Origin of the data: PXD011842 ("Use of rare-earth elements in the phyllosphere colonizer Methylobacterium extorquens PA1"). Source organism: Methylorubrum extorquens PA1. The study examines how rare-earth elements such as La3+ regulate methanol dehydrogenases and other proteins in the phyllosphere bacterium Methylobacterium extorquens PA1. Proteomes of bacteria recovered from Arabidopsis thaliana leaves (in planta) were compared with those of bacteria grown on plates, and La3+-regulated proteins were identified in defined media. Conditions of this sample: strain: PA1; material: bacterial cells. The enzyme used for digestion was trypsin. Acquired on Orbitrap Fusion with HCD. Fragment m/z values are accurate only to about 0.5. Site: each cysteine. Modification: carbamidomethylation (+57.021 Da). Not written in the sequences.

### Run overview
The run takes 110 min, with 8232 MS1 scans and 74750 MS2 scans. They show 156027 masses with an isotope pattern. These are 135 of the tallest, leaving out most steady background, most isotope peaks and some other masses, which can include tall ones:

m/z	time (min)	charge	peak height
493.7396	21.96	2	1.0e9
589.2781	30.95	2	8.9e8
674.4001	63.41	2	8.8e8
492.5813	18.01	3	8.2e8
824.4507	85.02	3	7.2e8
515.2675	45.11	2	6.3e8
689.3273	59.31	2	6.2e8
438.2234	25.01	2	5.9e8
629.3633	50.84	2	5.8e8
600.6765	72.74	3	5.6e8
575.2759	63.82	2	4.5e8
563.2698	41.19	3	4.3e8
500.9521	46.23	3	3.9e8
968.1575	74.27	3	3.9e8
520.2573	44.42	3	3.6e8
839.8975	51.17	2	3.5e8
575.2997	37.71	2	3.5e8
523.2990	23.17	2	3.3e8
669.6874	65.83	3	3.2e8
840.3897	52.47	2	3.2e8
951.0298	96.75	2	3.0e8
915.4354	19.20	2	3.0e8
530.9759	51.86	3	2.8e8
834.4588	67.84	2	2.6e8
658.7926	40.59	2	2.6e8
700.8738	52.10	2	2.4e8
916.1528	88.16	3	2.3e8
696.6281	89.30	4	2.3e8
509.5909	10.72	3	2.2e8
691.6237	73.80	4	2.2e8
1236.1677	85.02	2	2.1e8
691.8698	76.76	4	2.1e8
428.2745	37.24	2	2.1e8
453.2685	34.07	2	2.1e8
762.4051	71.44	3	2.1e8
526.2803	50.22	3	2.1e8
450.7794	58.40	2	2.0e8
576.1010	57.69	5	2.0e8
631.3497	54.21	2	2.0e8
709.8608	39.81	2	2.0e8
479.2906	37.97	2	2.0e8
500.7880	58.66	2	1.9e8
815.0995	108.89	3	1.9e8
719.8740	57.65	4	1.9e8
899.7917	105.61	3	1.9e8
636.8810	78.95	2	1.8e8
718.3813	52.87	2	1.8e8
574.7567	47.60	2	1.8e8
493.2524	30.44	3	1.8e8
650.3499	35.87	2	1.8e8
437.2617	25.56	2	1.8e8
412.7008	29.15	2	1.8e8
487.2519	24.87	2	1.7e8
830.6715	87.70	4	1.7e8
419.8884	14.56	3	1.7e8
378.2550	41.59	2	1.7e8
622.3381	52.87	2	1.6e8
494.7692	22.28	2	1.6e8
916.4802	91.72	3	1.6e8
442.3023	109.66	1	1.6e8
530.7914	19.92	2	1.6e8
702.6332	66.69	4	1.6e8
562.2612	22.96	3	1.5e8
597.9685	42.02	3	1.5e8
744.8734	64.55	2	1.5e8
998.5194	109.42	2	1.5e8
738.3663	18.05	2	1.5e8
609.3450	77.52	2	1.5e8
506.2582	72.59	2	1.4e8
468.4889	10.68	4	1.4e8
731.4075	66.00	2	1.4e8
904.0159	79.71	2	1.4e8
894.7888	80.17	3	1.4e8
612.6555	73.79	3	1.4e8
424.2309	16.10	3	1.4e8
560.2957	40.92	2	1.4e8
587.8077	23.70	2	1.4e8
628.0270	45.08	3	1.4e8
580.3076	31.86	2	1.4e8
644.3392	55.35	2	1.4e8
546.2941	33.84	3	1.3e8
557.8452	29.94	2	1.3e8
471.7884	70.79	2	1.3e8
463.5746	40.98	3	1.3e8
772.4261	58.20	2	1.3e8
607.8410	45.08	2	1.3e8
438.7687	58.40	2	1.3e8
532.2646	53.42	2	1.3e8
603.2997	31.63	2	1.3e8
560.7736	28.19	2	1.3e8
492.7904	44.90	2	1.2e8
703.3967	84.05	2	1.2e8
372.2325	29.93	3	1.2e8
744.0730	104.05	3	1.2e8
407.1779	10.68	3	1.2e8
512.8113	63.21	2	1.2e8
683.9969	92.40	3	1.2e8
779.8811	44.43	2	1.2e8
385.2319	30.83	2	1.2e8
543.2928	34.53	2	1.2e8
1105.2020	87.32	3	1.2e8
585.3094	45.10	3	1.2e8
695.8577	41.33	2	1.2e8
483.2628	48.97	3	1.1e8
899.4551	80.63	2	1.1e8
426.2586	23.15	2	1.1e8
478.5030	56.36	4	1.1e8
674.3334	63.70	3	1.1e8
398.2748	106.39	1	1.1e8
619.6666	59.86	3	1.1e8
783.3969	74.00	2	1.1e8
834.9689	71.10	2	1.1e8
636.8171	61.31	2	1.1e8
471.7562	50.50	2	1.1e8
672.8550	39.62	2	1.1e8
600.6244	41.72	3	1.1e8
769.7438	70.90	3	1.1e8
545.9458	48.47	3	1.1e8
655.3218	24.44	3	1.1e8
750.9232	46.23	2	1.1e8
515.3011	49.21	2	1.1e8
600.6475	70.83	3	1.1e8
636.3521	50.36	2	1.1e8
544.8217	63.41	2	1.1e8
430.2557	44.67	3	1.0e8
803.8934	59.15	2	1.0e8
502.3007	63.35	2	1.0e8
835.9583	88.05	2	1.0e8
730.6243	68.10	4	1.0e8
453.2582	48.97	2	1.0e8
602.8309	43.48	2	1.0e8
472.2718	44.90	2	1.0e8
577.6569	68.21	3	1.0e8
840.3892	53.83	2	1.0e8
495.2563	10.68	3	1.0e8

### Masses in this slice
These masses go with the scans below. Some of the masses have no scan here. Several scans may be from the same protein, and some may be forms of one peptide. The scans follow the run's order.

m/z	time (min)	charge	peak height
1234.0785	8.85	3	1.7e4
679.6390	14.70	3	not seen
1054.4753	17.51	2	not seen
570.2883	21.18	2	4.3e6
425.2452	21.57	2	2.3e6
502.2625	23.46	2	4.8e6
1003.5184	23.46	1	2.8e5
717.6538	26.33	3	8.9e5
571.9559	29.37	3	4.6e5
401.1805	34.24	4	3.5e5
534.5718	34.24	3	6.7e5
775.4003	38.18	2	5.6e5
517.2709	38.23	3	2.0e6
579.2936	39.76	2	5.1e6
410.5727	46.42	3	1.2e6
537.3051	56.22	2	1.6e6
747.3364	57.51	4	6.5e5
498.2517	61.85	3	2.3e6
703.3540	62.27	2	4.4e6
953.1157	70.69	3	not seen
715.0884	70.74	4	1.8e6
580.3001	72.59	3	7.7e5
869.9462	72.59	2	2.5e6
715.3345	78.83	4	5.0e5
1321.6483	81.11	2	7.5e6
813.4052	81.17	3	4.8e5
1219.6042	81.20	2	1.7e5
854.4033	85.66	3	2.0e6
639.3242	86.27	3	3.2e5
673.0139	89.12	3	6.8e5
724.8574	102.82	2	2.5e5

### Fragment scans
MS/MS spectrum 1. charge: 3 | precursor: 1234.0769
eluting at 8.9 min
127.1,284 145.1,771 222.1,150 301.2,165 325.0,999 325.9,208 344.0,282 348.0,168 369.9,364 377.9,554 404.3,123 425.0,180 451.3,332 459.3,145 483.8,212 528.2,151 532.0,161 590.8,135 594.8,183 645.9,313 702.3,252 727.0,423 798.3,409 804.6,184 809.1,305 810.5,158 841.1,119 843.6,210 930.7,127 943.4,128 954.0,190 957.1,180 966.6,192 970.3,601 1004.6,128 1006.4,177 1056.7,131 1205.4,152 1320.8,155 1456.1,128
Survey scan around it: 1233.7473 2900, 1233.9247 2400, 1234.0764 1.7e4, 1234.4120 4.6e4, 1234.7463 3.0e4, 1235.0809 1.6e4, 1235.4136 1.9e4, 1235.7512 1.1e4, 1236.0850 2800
Sequences that fit: none found

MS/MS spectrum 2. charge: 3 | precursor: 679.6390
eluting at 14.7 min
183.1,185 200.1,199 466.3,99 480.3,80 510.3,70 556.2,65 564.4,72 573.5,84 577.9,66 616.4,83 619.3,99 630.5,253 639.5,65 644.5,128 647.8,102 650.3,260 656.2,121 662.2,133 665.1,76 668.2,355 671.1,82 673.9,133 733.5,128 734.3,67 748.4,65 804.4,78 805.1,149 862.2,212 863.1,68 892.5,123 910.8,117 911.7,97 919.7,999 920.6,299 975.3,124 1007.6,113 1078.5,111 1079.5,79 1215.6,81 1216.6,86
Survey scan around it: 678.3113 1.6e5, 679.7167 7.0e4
Sequences that fit:
* AQDDAAHLHADGSEGQTASR, 0.99
Source protein: Amylo-alpha-1,6-glucosidase (BK022_09855, A0A1S1PA09, Methylorubrum extorquens)
Fragment annotation:
y18(2+) 919.7
y17(2+) 862.2
b2 200.1
b2-NH3 183.1
p-H2O(3+) 673.9
y14(2+) 733.5
y9 892.5
y19(3+) or y13-H2O(2+) 656.2
y10 1007.6
y11 1078.5
y6 619.3
b11(2+) 573.5
y12 1215.6
b9(2+) 480.3
y11 isotope 1079.5
y13(2+) 665.1
b11-H2O(2+) 564.4
y7 748.4

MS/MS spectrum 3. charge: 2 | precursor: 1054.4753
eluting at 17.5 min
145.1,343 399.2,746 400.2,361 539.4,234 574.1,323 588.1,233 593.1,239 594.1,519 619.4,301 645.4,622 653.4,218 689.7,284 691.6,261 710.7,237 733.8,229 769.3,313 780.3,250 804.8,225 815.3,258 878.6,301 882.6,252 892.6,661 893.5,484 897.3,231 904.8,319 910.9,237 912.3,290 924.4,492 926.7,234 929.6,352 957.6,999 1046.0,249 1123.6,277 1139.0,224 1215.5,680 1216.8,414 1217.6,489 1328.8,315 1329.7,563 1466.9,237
Compared with scan 2, the neutral mass is about 71.04 Da heavier. Recurring here: scan 2's y6, y9, y12 and y14(2+).
Sequences that fit:
* AAQDDAAHLHADGSEGQTASR, 0.90
Source protein: Amylo-alpha-1,6-glucosidase (BK022_09855, A0A1S1PA09, Methylorubrum extorquens)
Fragment annotation:
y12 1215.5
y9 892.6
b12 1216.8
y13 1328.8
y15(2+) 769.3
y6 619.4
b8 780.3
y14(2+) 733.8
y16(2+) 804.8

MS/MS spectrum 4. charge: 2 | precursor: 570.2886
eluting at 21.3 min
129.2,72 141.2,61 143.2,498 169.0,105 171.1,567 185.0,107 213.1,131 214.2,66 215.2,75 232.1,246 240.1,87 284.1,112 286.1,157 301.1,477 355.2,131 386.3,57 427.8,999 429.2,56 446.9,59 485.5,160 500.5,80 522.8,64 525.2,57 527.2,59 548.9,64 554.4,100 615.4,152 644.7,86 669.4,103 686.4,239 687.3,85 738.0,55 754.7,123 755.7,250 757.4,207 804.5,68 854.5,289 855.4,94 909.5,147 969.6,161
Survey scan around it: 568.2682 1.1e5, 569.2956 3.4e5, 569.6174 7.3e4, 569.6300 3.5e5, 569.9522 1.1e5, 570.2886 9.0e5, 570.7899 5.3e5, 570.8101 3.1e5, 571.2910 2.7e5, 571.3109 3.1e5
Sequences that fit:
* AVDPAADAQPGK, 0.99
Source protein: Amylo-alpha-1,6-glucosidase (BK022_09855, A0A1S1PA09, Methylorubrum extorquens)
Fragment annotation:
y9(2+) 427.8
b2 171.1
a2 143.2
y3 301.1
y9 854.5
y7 686.4
y8 757.4
y10 969.6
y10(2+) 485.5
b3 286.1
y6 615.4
a4 355.2
y3-NH3 284.1
y7-NH3 669.4
y9 isotope 855.4
y7 isotope 687.3
y5 500.5
y1-H2O 129.2
b6 525.2
y4 429.2

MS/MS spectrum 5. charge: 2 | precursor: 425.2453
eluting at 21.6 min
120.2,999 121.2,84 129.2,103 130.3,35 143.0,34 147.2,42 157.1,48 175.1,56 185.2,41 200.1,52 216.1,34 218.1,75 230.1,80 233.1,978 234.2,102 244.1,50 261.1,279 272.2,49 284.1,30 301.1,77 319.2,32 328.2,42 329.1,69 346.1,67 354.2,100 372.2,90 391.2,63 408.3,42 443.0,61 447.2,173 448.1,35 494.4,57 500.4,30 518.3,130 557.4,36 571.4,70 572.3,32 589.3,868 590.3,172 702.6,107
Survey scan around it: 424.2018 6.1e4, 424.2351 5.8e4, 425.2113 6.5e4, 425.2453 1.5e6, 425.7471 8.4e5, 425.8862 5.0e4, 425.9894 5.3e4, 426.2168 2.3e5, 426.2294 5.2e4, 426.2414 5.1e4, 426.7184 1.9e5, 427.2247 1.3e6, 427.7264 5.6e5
Sequences that fit:
* FLAATQAK, 0.99
Source protein: Amylo-alpha-1,6-glucosidase (BK022_09855, A0A1S1PA09, Methylorubrum extorquens)
Fragment annotation:
a2 233.1
y6 589.3
b2 261.1
y4 447.2
y6 isotope 590.3
y5 518.3
y1-H2O 129.2
y2 218.1
y6-H2O 571.4
y3 346.1
y2-H2O 200.1
y1 147.2
y3-H2O 328.2
y4 isotope 448.1
y5-H2O 500.4

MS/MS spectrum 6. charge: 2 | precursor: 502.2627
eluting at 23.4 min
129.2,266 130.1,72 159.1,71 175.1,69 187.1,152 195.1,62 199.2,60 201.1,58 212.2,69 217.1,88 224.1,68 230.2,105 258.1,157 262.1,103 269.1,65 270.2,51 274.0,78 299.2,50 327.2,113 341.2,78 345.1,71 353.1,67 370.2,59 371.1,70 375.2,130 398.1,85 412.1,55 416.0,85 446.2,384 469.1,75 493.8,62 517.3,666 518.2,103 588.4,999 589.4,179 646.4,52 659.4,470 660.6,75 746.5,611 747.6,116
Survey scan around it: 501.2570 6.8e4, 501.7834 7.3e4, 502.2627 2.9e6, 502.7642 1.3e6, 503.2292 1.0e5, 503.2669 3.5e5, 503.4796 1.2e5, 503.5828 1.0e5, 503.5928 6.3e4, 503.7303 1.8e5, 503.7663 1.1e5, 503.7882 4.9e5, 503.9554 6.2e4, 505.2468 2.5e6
Sequences that fit:
* AGESAAAALSR, 0.99
Source protein: Amylo-alpha-1,6-glucosidase (BK022_09855, A0A1S1PA09, Methylorubrum extorquens)
Fragment annotation:
y6 588.4
y5 517.3
y8 746.5
y7 659.4
y4 446.2
b2 129.2
y6 isotope 589.4
b3 258.1
y3 375.2
y8 isotope 747.6
b4-H2O 327.2
a3 230.2
y2 262.1
y5 isotope 518.2
b5 416.0
b5-H2O 398.1
y7 isotope 660.6
b6-H2O 469.1
b4 345.1
y1 175.1

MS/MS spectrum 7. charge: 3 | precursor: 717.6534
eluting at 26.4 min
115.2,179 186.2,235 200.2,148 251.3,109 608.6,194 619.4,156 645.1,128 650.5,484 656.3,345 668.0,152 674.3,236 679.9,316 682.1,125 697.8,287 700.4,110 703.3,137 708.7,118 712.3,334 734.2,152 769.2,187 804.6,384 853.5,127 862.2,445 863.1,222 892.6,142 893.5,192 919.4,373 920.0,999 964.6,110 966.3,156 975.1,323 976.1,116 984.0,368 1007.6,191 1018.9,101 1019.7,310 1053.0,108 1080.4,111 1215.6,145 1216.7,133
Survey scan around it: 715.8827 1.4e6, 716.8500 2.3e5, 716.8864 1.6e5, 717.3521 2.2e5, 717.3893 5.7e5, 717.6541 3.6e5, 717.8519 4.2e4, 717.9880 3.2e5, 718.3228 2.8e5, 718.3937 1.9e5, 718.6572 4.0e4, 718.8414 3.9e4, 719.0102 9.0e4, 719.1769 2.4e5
Compared with scan 3, this peptide measures about 43.00 Da heavier. Shared peaks include that scan's y6, y9, y12, y15(2+) and y16(2+).
Sequences that fit:
* (carb)-AAQDDAAHLHADGSEGQTASR, 0.80
Source protein: Amylo-alpha-1,6-glucosidase (BK022_09855, A0A1S1PA09, Methylorubrum extorquens), if the peptide is right
Fragment annotation:
y17(2+) 862.2
y16(2+) 804.6
y18(2+) 919.4
y19(3+) 656.3
y20(3+) 679.9
b2 186.2
y12(2+) 608.6
y10 1007.6
y15(2+) 769.2
b1 115.2
y6 619.4
y12 1215.6
y9 892.6
y12 isotope 1216.7
y20(2+) 1018.9

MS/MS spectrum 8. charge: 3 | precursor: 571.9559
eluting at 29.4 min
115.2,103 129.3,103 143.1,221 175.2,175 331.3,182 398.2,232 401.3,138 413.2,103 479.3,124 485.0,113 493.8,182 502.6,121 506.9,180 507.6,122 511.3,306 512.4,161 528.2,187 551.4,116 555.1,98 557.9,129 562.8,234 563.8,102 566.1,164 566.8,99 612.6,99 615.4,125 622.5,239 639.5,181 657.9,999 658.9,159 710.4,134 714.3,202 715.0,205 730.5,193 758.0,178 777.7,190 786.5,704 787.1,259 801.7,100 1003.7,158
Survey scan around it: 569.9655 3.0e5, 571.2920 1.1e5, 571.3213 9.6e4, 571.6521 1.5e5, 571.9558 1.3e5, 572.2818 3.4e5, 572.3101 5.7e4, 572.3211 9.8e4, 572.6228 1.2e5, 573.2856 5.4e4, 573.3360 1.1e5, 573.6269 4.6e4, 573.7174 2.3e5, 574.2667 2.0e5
Sequences that fit:
* AAGSLAEQPDRSLGEGR, 0.99
Source protein: Amylo-alpha-1,6-glucosidase (BK022_09855, A0A1S1PA09, Methylorubrum extorquens)
Fragment annotation:
y12(2+) 657.9
y15(2+) 786.5
y11(2+) 622.5
b2 143.1
y13(2+) 714.3
y9(2+) 493.8
y14(2+) 758.0
y1 175.2
p-H2O(3+) 566.1
b8-H2O 710.4
y10(2+) 557.9
a2 115.2
b9(2+) 413.2

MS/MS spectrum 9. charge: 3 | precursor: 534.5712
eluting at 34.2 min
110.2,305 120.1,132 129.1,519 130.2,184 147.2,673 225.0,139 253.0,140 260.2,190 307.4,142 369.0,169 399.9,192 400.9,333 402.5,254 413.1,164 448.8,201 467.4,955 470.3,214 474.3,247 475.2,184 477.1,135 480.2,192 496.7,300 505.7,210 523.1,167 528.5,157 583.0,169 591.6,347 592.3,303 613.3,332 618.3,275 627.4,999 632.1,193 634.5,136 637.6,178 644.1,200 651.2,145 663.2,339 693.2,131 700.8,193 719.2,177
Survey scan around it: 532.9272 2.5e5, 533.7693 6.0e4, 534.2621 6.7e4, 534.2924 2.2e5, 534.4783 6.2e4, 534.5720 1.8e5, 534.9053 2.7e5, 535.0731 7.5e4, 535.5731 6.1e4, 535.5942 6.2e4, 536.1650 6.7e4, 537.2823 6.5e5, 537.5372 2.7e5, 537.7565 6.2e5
Sequences that fit:
* DSHDSIFHADGAMAK, 0.99
Source protein: Amylo-alpha-1,6-glucosidase (BK022_09855, A0A1S1PA09, Methylorubrum extorquens)
Fragment annotation:
b12(2+) 627.4
y13(3+) 467.4
y1 147.2
y1-H2O 129.1
b11(2+) 591.6
y7 663.2
y8(2+) 400.9
Imm-H 110.2
y6 592.3
b9-H2O(2+) or y14(3+) 496.7
b12-H2O(2+) 618.3
y9(2+) 474.3
b8(2+) 470.3
b9(2+) 505.7
y12(2+) 632.1
y13(2+) 700.8
b11-H2O(2+) 583.0
y5 477.1
Imm-F 120.1
b13(2+) 693.2

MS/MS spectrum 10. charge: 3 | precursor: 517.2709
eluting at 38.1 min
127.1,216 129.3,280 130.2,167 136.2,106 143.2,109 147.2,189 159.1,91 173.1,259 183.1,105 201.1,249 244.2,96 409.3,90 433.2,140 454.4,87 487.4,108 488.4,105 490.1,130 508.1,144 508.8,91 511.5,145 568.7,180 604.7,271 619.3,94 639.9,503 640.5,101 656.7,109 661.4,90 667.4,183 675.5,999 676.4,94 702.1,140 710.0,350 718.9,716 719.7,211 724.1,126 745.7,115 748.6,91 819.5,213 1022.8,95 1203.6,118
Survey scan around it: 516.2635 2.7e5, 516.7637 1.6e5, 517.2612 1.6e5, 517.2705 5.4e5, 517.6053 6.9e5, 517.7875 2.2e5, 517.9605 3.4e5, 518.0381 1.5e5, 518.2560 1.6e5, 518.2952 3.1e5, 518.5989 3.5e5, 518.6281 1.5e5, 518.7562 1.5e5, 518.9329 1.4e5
Sequences that fit:
* LSAAANTLRENFDK, 0.99
Source protein: Amylo-alpha-1,6-glucosidase (BK022_09855, A0A1S1PA09, Methylorubrum extorquens)
Fragment annotation:
y12(2+) 675.5
y13(2+) 718.9
y11(2+) 639.9
y13-H2O(2+) 710.0
y10(2+) 604.7
a2 173.1
b2 201.1
y1 147.2
y9(2+) 568.7
b2-H2O 183.1
a3 or y2-H2O 244.2
y8 1022.8
y3 409.3

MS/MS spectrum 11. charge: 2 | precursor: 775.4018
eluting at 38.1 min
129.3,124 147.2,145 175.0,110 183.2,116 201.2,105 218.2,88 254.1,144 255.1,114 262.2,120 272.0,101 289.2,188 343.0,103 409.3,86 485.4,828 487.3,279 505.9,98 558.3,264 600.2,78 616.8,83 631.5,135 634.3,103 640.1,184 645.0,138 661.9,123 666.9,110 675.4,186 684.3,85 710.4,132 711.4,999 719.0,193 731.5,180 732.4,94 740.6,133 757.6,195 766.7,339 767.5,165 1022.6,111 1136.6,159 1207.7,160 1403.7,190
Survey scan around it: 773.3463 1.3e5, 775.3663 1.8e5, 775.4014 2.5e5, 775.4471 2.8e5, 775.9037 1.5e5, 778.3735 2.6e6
Same neutral mass as scan 10, in a different charge state and at about the same time. Recurring here: that scan's b2, y1, y3, y8, y11(2+), y12(2+) and y13(2+).
Sequences that fit:
* LSAAANTLRENFDK, 0.99
Source protein: Amylo-alpha-1,6-glucosidase (BK022_09855, A0A1S1PA09, Methylorubrum extorquens)
Fragment annotation:
p-H2O(2+) 766.7
y13(2+) 719.0
b13 1403.7
y12(2+) 675.4
y11(2+) 640.1
y10 1207.7
y9 1136.6
y1 147.2
b3-H2O 254.1
b12(2+) 645.0
y2 262.2
b2-H2O 183.2
y8 1022.6
b2 201.2
y5-H2O 634.3
y3 409.3

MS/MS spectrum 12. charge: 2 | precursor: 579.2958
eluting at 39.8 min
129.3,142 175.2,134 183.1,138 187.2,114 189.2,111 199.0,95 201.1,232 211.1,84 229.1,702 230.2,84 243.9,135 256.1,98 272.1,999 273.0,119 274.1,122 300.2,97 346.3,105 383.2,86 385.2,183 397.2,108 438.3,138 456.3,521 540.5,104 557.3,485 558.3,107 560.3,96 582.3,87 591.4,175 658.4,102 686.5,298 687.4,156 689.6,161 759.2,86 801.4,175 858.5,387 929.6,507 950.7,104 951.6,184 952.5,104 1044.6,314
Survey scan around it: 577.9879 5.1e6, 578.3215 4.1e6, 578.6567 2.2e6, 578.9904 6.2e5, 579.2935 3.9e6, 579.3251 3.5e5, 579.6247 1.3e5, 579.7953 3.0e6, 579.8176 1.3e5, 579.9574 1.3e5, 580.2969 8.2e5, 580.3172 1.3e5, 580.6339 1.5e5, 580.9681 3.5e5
Sequences that fit:
* LDAGDETAIPR, 0.99
Source protein: Amylo-alpha-1,6-glucosidase (BK022_09855, A0A1S1PA09, Methylorubrum extorquens)
Fragment annotation:
y2 or a3 272.1
b2 229.1
y4 456.3
y9 929.6
y5 557.3
y8 858.5
y10 1044.6
y6 686.5
a2 201.1
y3 385.2
y7 801.4
y6 isotope 687.4
y4-H2O 438.3
y1 175.2
y5 isotope 558.3
b3 300.2
b2-H2O 211.1

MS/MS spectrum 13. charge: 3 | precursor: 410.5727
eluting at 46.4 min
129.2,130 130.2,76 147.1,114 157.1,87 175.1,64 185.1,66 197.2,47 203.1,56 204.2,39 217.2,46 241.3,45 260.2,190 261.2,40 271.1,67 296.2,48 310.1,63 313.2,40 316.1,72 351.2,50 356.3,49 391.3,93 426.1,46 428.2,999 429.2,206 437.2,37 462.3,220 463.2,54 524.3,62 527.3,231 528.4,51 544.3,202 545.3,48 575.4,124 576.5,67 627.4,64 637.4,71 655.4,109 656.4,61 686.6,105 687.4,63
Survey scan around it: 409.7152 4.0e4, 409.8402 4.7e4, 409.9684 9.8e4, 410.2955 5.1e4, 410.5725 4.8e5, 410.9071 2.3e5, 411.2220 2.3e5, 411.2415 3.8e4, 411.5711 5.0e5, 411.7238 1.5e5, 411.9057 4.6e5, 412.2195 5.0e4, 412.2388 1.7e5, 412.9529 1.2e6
Sequences that fit:
* RVGDVQIAMLK, 0.99
Source protein: Amylo-alpha-1,6-glucosidase (BK022_09855, A0A1S1PA09, Methylorubrum extorquens)
Fragment annotation:
b4 428.2
b5 527.3
y4 462.3
b4 isotope 429.2
y2 260.2
y5 575.4
y1 147.1
b6 655.4
y3 391.3
b3(2+) 157.1
b6 isotope 656.4
y4 isotope 463.2
b3-NH3 296.2
b3 313.2

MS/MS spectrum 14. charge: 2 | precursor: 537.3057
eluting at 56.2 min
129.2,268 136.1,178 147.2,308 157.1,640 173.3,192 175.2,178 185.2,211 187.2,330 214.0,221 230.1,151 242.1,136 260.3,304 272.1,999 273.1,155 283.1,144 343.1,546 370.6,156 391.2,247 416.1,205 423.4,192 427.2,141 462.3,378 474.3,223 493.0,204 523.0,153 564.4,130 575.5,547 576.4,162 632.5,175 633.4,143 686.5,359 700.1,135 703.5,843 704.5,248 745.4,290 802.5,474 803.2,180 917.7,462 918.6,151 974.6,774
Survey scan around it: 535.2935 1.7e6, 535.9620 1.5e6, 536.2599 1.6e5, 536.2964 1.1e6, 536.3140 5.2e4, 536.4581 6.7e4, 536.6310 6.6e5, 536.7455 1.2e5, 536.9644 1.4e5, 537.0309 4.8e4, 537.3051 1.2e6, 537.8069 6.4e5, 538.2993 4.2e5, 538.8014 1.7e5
Relative to scan 13, the neutral mass is about 156.10 Da lighter. Recurring here: scan 13's y1, y2, y3, y4 and y5. Shifted by that mass: that scan's b3 to 157.1 (b2 here), b4 to 272.1 (b3 here).
Sequences that fit:
* VGDVQIAMLK, 0.99
Source protein: Amylo-alpha-1,6-glucosidase (BK022_09855, A0A1S1PA09, Methylorubrum extorquens)
Fragment annotation:
b3 272.1
y6 703.5
y9 974.6
b2 157.1
y5 575.5
y7 802.5
y8 917.7
y4 462.3
y6-NH3 686.5
y1 147.2
y2 260.3
a2 or y1-H2O 129.2
y6 isotope 704.5
y3 391.2
y5 isotope 576.4
y8 isotope 918.6

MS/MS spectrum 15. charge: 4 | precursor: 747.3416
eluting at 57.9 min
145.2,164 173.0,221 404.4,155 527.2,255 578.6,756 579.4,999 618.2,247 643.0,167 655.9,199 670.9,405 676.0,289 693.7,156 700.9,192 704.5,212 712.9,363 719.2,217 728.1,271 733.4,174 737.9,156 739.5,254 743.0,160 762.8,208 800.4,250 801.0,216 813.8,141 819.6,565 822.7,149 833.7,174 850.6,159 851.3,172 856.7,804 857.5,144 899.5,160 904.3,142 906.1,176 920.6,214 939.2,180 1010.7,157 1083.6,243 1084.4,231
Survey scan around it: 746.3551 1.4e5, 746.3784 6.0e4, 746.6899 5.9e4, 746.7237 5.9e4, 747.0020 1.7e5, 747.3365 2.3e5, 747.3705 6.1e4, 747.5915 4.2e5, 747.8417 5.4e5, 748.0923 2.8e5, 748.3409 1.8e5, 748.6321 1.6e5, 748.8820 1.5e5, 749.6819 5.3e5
Sequences that fit: unassigned

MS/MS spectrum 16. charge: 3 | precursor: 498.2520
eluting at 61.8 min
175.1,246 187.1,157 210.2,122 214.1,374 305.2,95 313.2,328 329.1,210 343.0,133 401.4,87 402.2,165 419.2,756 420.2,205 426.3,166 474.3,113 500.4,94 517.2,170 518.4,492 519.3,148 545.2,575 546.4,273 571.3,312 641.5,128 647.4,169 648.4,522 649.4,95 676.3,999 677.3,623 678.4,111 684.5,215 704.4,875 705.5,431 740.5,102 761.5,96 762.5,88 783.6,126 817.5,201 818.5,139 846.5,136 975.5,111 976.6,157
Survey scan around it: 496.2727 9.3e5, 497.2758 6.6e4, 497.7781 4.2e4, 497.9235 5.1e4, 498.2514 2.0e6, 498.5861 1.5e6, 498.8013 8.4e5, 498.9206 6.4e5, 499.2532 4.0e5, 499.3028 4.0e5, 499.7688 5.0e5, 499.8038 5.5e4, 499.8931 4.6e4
Sequences that fit:
* RGEMAMLGEVPFR, 0.99
Source protein: Amylo-alpha-1,6-glucosidase (BK022_09855, A0A1S1PA09, Methylorubrum extorquens)
Fragment annotation:
b6 676.3
y6 704.4
y3 419.2
b5 545.2
y4 518.4
y6 isotope 705.5
b2 214.1
b5 isotope 546.4
y1 175.1
y3 isotope 420.2
y7 817.5
a5 517.2
y5 647.4
y3-NH3 402.2
y4 isotope 519.3
b8 846.5
y3(2+) 210.2
b4 474.3
b9 975.5
y2-NH3 305.2
y4-H2O 500.4

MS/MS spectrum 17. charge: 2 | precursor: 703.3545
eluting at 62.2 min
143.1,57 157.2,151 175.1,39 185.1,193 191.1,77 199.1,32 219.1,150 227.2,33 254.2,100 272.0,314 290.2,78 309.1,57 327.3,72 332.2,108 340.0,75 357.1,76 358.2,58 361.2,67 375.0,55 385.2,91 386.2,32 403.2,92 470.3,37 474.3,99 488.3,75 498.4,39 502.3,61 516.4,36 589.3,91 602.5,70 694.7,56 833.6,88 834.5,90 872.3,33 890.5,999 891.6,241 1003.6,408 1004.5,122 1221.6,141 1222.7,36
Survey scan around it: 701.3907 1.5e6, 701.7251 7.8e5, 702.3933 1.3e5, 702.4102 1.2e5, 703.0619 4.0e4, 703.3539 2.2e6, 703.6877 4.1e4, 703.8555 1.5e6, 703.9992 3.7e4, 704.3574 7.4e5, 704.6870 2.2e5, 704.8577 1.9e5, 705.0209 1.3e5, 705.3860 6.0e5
Sequences that fit:
* LASMLGEDDLSVR, 0.99
Source protein: Amylo-alpha-1,6-glucosidase (BK022_09855, A0A1S1PA09, Methylorubrum extorquens)
Fragment annotation:
y8 890.5
y9 1003.6
b3 272.0
y8 isotope 891.6
b2 185.1
a2 or y1-H2O 157.2
y11 1221.6
y9 isotope 1004.5
b3-H2O 254.2
y4 474.3
b4 403.2
y5 589.3
b4-H2O 385.2
y7 833.6
a5 488.3
y11-H2O(2+) 602.5
y3 361.2
y9(2+) 502.3
b5-H2O 498.4
y1 175.1
y11 isotope 1222.7
b5 516.4
y8-H2O 872.3

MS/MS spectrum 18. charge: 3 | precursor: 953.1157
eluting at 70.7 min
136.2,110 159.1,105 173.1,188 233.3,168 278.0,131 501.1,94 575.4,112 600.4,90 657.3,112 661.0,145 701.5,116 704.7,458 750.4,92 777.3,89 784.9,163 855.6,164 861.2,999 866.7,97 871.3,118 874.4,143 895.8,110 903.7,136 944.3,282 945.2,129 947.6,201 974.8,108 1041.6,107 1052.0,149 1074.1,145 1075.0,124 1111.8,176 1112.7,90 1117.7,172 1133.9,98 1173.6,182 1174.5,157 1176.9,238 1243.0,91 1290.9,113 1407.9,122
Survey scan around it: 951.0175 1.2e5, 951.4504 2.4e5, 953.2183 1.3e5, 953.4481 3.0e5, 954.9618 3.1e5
Sequences that fit:
* YNPMSYHNGSIWPHDNAICALGLAR, 0.90
Source protein: Amylo-alpha-1,6-glucosidase (BK022_09855, A0A1S1PA09, Methylorubrum extorquens)
Fragment annotation:
y23(3+) 861.2
y13(2+) 704.7
y9 944.3
y21(2+) 1176.9
y11 1173.6
y21(3+) 784.9
y11 isotope 1174.5
y19(2+) 1052.0
b2 278.0
y9 isotope 945.2
y19(3+) 701.5
y23(2+) 1290.9
Imm-Y 136.2
y10-NH3 1041.6
Imm-W 159.1
y6 600.4
b20(3+) 777.3

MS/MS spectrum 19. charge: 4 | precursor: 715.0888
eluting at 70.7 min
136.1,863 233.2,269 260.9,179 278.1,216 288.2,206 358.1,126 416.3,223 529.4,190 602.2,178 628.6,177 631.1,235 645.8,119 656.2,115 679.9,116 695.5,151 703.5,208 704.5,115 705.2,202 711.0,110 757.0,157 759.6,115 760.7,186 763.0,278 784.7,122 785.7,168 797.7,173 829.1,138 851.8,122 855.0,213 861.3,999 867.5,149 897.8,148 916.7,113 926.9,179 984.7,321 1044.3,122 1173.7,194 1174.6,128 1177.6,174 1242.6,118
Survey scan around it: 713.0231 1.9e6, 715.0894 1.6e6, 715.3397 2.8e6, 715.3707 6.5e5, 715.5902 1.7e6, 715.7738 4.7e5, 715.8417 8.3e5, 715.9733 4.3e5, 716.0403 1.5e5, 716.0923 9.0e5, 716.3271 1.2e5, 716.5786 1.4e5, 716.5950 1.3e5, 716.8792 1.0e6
Sequences that fit:
* YNPMSYHNGSIWPHDNAICALGLAR, 0.90
Source protein: Amylo-alpha-1,6-glucosidase (BK022_09855, A0A1S1PA09, Methylorubrum extorquens)
Fragment annotation:
Imm-Y 136.1
b17-NH3(2+) 984.7
y4 416.3
b2 278.1
y11 1173.7
y5 529.4
y14(2+) 797.7
y13-H2O(2+) or y19-H2O(3+) 695.5
y16(2+) 897.8
y11 isotope 1174.6
b3-NH3 358.1
p-H2O(4+) 711.0

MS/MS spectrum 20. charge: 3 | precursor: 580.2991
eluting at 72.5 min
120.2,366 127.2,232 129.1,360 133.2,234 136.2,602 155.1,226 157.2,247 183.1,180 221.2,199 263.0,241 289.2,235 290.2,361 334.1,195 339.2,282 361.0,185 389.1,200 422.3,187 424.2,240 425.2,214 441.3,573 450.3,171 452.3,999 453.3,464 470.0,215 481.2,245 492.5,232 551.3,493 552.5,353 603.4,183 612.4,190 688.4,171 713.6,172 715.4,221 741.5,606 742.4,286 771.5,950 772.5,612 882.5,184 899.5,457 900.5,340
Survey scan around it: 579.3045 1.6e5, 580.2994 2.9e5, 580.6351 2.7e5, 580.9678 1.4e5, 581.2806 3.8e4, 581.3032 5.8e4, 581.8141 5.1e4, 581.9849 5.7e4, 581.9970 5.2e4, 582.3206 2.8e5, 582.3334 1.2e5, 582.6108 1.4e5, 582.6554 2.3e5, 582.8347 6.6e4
Sequences that fit:
* GPIALCEVQGYVYAAK, 0.99
Source protein: Amylo-alpha-1,6-glucosidase (BK022_09855, A0A1S1PA09, Methylorubrum extorquens)
Fragment annotation:
y4 or b5 452.3
y7 771.5
y7 isotope 772.5
b7 741.5
Imm-Y 136.2
y5 551.3
y8 899.5
y1-H2O 129.1
b7 isotope 742.4
b4 339.2
y3 289.2
a2 127.2
b2 155.1
b6 612.4
y8-NH3 882.5
y8(2+) 450.3

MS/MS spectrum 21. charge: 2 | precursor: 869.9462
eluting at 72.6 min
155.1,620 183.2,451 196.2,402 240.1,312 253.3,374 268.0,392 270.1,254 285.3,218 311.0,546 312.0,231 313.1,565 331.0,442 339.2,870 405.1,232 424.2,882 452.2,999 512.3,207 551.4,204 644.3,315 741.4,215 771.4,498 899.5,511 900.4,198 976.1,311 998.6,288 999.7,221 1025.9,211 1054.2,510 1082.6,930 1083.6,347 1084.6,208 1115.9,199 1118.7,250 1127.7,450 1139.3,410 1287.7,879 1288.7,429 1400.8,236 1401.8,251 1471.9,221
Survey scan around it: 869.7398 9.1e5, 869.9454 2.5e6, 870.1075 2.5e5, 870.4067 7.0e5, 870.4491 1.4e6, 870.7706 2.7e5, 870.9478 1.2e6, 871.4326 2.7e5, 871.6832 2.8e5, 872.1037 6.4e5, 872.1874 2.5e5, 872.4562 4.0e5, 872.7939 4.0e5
The same neutral mass as scan 20, in a different charge state and at about the same time. Recurring here: that scan's b2, b4, b7, y5, y7 and y8.
Sequences that fit:
* GPIALCEVQGYVYAAK, 0.99
Source protein: Amylo-alpha-1,6-glucosidase (BK022_09855, A0A1S1PA09, Methylorubrum extorquens)
Fragment annotation:
y4 452.2
y11 1287.7
b4 339.2
b2 155.1
y8 899.5
y7 771.4
y10 1127.7
y11 isotope 1288.7
y11(2+) 644.3
a3 240.1
y9 998.6
y12 isotope 1401.8
y12 1400.8
y13 1471.9
y9 isotope 999.7
b7 741.4
y5 551.4
y8 isotope 900.4

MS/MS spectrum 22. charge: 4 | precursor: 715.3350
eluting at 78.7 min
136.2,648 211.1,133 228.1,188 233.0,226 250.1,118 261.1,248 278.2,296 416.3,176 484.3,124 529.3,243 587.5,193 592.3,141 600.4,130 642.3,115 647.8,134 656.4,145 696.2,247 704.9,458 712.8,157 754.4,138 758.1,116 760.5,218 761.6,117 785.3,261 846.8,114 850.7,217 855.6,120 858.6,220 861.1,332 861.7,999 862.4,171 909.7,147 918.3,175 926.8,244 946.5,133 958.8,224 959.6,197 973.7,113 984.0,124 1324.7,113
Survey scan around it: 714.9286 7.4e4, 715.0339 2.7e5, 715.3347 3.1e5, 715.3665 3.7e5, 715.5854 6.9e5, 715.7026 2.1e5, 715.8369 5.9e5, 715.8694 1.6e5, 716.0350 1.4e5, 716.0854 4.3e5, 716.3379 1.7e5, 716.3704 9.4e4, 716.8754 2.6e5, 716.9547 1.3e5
Against scan 19, this peptide measures about 0.98 Da heavier. Recurring here: that scan's b2, y4 and y5.
Sequences that fit:
* YNPMSYHNGSIWPHDN(deam)AICALGLAR, 0.80
Source protein: Amylo-alpha-1,6-glucosidase (BK022_09855, A0A1S1PA09, Methylorubrum extorquens), if the peptide is right
Fragment annotation:
Imm-Y 136.2
y13(2+) 704.9
y23(3+) 861.1
b2 278.2
y21(3+) 785.3
b2-NH3 261.1
y17(2+) 926.8
y5 529.3
y7 760.5
y2-H2O 228.1
y4 416.3
y12(2+) 656.4
y6 600.4
a2 250.1
y7 isotope 761.6

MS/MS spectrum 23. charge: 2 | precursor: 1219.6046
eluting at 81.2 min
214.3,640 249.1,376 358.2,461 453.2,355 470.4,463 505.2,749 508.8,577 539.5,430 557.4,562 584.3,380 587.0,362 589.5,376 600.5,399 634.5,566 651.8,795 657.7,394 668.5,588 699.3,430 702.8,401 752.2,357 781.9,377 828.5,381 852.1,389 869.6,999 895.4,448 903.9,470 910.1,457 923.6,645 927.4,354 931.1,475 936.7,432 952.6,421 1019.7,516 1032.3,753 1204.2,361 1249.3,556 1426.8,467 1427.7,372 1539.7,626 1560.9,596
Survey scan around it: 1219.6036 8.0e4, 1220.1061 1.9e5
Sequences that fit:
* QITAGITTIISSNDQFNEGLCR, 0.90
Source protein: Amylo-alpha-1,6-glucosidase (BK022_09855, A0A1S1PA09, Methylorubrum extorquens)
Fragment annotation:
y4 505.2
a2 214.3
y13 1539.7
y5 634.5
y12 1426.8
y7 895.4
b6 584.3
y12 isotope 1427.7
b5-H2O 453.2

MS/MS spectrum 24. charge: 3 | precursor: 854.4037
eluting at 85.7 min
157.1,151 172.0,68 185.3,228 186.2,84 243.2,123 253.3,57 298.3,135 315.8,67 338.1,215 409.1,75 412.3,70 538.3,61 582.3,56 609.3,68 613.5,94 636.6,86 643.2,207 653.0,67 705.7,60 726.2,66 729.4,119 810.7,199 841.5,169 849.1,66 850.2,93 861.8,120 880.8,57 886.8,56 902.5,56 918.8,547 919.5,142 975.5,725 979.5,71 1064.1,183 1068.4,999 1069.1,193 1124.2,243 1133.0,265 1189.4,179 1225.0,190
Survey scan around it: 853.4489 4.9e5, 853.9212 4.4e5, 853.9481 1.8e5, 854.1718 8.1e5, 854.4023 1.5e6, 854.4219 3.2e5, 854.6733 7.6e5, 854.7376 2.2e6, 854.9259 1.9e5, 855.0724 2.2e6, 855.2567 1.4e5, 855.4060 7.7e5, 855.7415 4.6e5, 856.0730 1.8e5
Sequences that fit:
* LALEWIDTYGDRDGDGFVEYAR, 0.99
Source protein: Amylo-alpha-1,6-glucosidase (BK022_09855, A0A1S1PA09, Methylorubrum extorquens)
Fragment annotation:
y18(2+) 1068.4
y16(2+) 918.8
y19(2+) 1133.0
b2 185.3
y11(2+) 643.2
y14(2+) 810.7
y21(2+) 1225.0
y20(2+) 1189.4
y7 or b7 841.5
a2 or y1-H2O 157.1
b3 298.3
b5 613.5
b6 726.2
y4 538.3

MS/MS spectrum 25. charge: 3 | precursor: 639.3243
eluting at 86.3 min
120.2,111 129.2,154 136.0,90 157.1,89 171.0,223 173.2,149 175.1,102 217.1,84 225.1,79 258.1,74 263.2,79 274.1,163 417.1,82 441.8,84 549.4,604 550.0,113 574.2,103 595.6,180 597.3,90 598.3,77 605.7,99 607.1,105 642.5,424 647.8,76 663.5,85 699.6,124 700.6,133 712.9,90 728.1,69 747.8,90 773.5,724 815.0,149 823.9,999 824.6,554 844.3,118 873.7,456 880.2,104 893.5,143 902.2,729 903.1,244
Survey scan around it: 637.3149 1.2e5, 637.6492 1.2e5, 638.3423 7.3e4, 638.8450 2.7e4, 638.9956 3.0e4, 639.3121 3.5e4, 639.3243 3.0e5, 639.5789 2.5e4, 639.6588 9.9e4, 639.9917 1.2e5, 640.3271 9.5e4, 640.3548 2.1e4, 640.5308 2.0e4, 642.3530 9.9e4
Sequences that fit:
* IGVTFDADYRDLFEVR, 0.99
Source protein: Amylo-alpha-1,6-glucosidase (BK022_09855, A0A1S1PA09, Methylorubrum extorquens)
Fragment annotation:
y13(2+) 823.9
y15(2+) 902.2
y12(2+) 773.5
y8(2+) 549.4
y14(2+) 873.7
y10(2+) 642.5
b2 171.0
y2 274.1
y13-H2O(2+) 815.0
y11(2+) 699.6
Imm-F 120.2
y9(2+) 607.1
y1 175.1
Imm-Y 136.0
y1-H2O 157.1
y5 663.5

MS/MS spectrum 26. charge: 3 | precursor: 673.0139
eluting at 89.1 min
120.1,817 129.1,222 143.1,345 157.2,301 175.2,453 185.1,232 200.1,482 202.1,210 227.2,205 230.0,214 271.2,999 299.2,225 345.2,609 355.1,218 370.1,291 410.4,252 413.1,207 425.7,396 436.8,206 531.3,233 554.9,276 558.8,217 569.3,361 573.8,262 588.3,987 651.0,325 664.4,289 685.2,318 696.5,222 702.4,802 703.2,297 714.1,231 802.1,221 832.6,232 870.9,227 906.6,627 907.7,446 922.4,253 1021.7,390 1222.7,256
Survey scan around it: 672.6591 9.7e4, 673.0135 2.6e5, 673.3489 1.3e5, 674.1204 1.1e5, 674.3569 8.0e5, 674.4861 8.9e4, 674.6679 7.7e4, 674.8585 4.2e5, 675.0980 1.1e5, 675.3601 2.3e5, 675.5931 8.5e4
Sequences that fit:
* AAGVAAQLLSNDGFNGWGIR, 0.99
Source protein: Amylo-alpha-1,6-glucosidase (BK022_09855, A0A1S1PA09, Methylorubrum extorquens)
Fragment annotation:
y2-NH3 or a4 271.2
y5 588.3
Imm-F 120.1
y6 702.4
y8 906.6
y3 345.2
b3 200.1
y1 175.2
y8 isotope 907.7
y9 1021.7
b7 569.3
b2 143.1
y1-H2O 157.2
y6 isotope 703.2
b5 370.1
b8-H2O 664.4
y11 1222.7
b19(2+) 922.4
y4 531.3
b4 299.2

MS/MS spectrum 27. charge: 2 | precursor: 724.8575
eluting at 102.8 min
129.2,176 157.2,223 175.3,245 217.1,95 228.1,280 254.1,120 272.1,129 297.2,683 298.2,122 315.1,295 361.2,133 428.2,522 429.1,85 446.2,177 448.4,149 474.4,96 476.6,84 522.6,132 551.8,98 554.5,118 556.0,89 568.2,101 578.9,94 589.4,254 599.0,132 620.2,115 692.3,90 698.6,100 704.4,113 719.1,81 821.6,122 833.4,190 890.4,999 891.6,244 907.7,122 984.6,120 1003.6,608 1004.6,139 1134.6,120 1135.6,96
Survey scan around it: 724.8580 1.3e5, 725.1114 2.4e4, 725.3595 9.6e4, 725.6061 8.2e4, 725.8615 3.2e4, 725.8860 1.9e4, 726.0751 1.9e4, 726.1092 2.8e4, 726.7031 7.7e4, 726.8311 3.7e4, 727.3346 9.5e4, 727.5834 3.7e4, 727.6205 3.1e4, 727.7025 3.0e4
Relative to scan 17, this peptide measures about 43.01 Da heavier. Shared peaks include scan 17's y1, y3, y4, y5, y7, y8 and y9. Shifted by that mass: that scan's b2 to 228.1, b3 to 315.1, b4 to 446.2.
Sequences that fit:
* (carb)-LASMLGEDDLSVR, 0.90
Source protein: Amylo-alpha-1,6-glucosidase (BK022_09855, A0A1S1PA09, Methylorubrum extorquens)
Fragment annotation:
y8 890.4
b3-H2O 297.2
y9 1003.6
b4-H2O 428.2
b3 315.1
b2 228.1
y5 589.4
y1 175.3
y8 isotope 891.6
b1 or y1-H2O 157.2
y7 833.4
b4 446.2
a1 129.2
y9 isotope 1004.6
y3 361.2
y10 1134.6
y6 704.4
y10 isotope 1135.6
y4 474.4
b4-H2O isotope 429.1

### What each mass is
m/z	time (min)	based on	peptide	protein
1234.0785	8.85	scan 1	unknown	-
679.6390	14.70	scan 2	AQDDAAHLHADGSEGQTASR	Amylo-alpha-1,6-glucosidase (A0A1S1PA09)
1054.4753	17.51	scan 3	AAQDDAAHLHADGSEGQTASR	Amylo-alpha-1,6-glucosidase (A0A1S1PA09)
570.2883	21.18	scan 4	AVDPAADAQPGK	Amylo-alpha-1,6-glucosidase (A0A1S1PA09)
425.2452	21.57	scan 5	FLAATQAK	Amylo-alpha-1,6-glucosidase (A0A1S1PA09)
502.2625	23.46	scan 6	AGESAAAALSR	Amylo-alpha-1,6-glucosidase (A0A1S1PA09)
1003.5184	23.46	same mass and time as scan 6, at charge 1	AGESAAAALSR	Amylo-alpha-1,6-glucosidase (A0A1S1PA09)
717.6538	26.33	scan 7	(carb)-AAQDDAAHLHADGSEGQTASR (uncertain)	Amylo-alpha-1,6-glucosidase (A0A1S1PA09), if the peptide is right
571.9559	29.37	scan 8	AAGSLAEQPDRSLGEGR	Amylo-alpha-1,6-glucosidase (A0A1S1PA09)
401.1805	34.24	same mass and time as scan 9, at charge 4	DSHDSIFHADGAMAK	Amylo-alpha-1,6-glucosidase (A0A1S1PA09)
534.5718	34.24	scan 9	DSHDSIFHADGAMAK	Amylo-alpha-1,6-glucosidase (A0A1S1PA09)
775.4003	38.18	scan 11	LSAAANTLRENFDK	Amylo-alpha-1,6-glucosidase (A0A1S1PA09)
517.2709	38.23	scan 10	LSAAANTLRENFDK	Amylo-alpha-1,6-glucosidase (A0A1S1PA09)
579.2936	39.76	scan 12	LDAGDETAIPR	Amylo-alpha-1,6-glucosidase (A0A1S1PA09)
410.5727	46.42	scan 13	RVGDVQIAMLK	Amylo-alpha-1,6-glucosidase (A0A1S1PA09)
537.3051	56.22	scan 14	VGDVQIAMLK	Amylo-alpha-1,6-glucosidase (A0A1S1PA09)
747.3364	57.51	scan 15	unknown	-
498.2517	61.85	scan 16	RGEMAMLGEVPFR	Amylo-alpha-1,6-glucosidase (A0A1S1PA09)
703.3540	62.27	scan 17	LASMLGEDDLSVR	Amylo-alpha-1,6-glucosidase (A0A1S1PA09)
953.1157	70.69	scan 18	YNPMSYHNGSIWPHDNAICALGLAR	Amylo-alpha-1,6-glucosidase (A0A1S1PA09)
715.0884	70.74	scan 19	YNPMSYHNGSIWPHDNAICALGLAR	Amylo-alpha-1,6-glucosidase (A0A1S1PA09)
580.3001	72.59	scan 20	GPIALCEVQGYVYAAK	Amylo-alpha-1,6-glucosidase (A0A1S1PA09)
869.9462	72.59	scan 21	GPIALCEVQGYVYAAK	Amylo-alpha-1,6-glucosidase (A0A1S1PA09)
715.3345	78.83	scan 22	YNPMSYHNGSIWPHDN(deam)AICALGLAR (uncertain)	Amylo-alpha-1,6-glucosidase (A0A1S1PA09), if the peptide is right
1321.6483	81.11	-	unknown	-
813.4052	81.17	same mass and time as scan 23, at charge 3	QITAGITTIISSNDQFNEGLCR	Amylo-alpha-1,6-glucosidase (A0A1S1PA09)
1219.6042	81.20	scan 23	QITAGITTIISSNDQFNEGLCR	Amylo-alpha-1,6-glucosidase (A0A1S1PA09)
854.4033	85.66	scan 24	LALEWIDTYGDRDGDGFVEYAR	Amylo-alpha-1,6-glucosidase (A0A1S1PA09)
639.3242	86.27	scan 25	IGVTFDADYRDLFEVR	Amylo-alpha-1,6-glucosidase (A0A1S1PA09)
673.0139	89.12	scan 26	AAGVAAQLLSNDGFNGWGIR	Amylo-alpha-1,6-glucosidase (A0A1S1PA09)
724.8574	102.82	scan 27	(carb)-LASMLGEDDLSVR	Amylo-alpha-1,6-glucosidase (A0A1S1PA09)

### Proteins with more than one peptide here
- Scans 2, 3, 4, 5, 6, 8, 9, 10, 11, 12, 13, 14, 16, 17, 18, 19, 20, 21, 23, 24, 25, 26 and 27: 19 peptides of Amylo-alpha-1,6-glucosidase (BK022_09855, A0A1S1PA09, Methylorubrum extorquens). These scans cover residues 2-22, 120-130, 164-179, 264-291, 306-327, 381-400, 407-419, 457-478, 491-521, 527-553, 595-614, 623-647 and 768-778 of its 778 residues. Scans 7 and 22 may belong here too.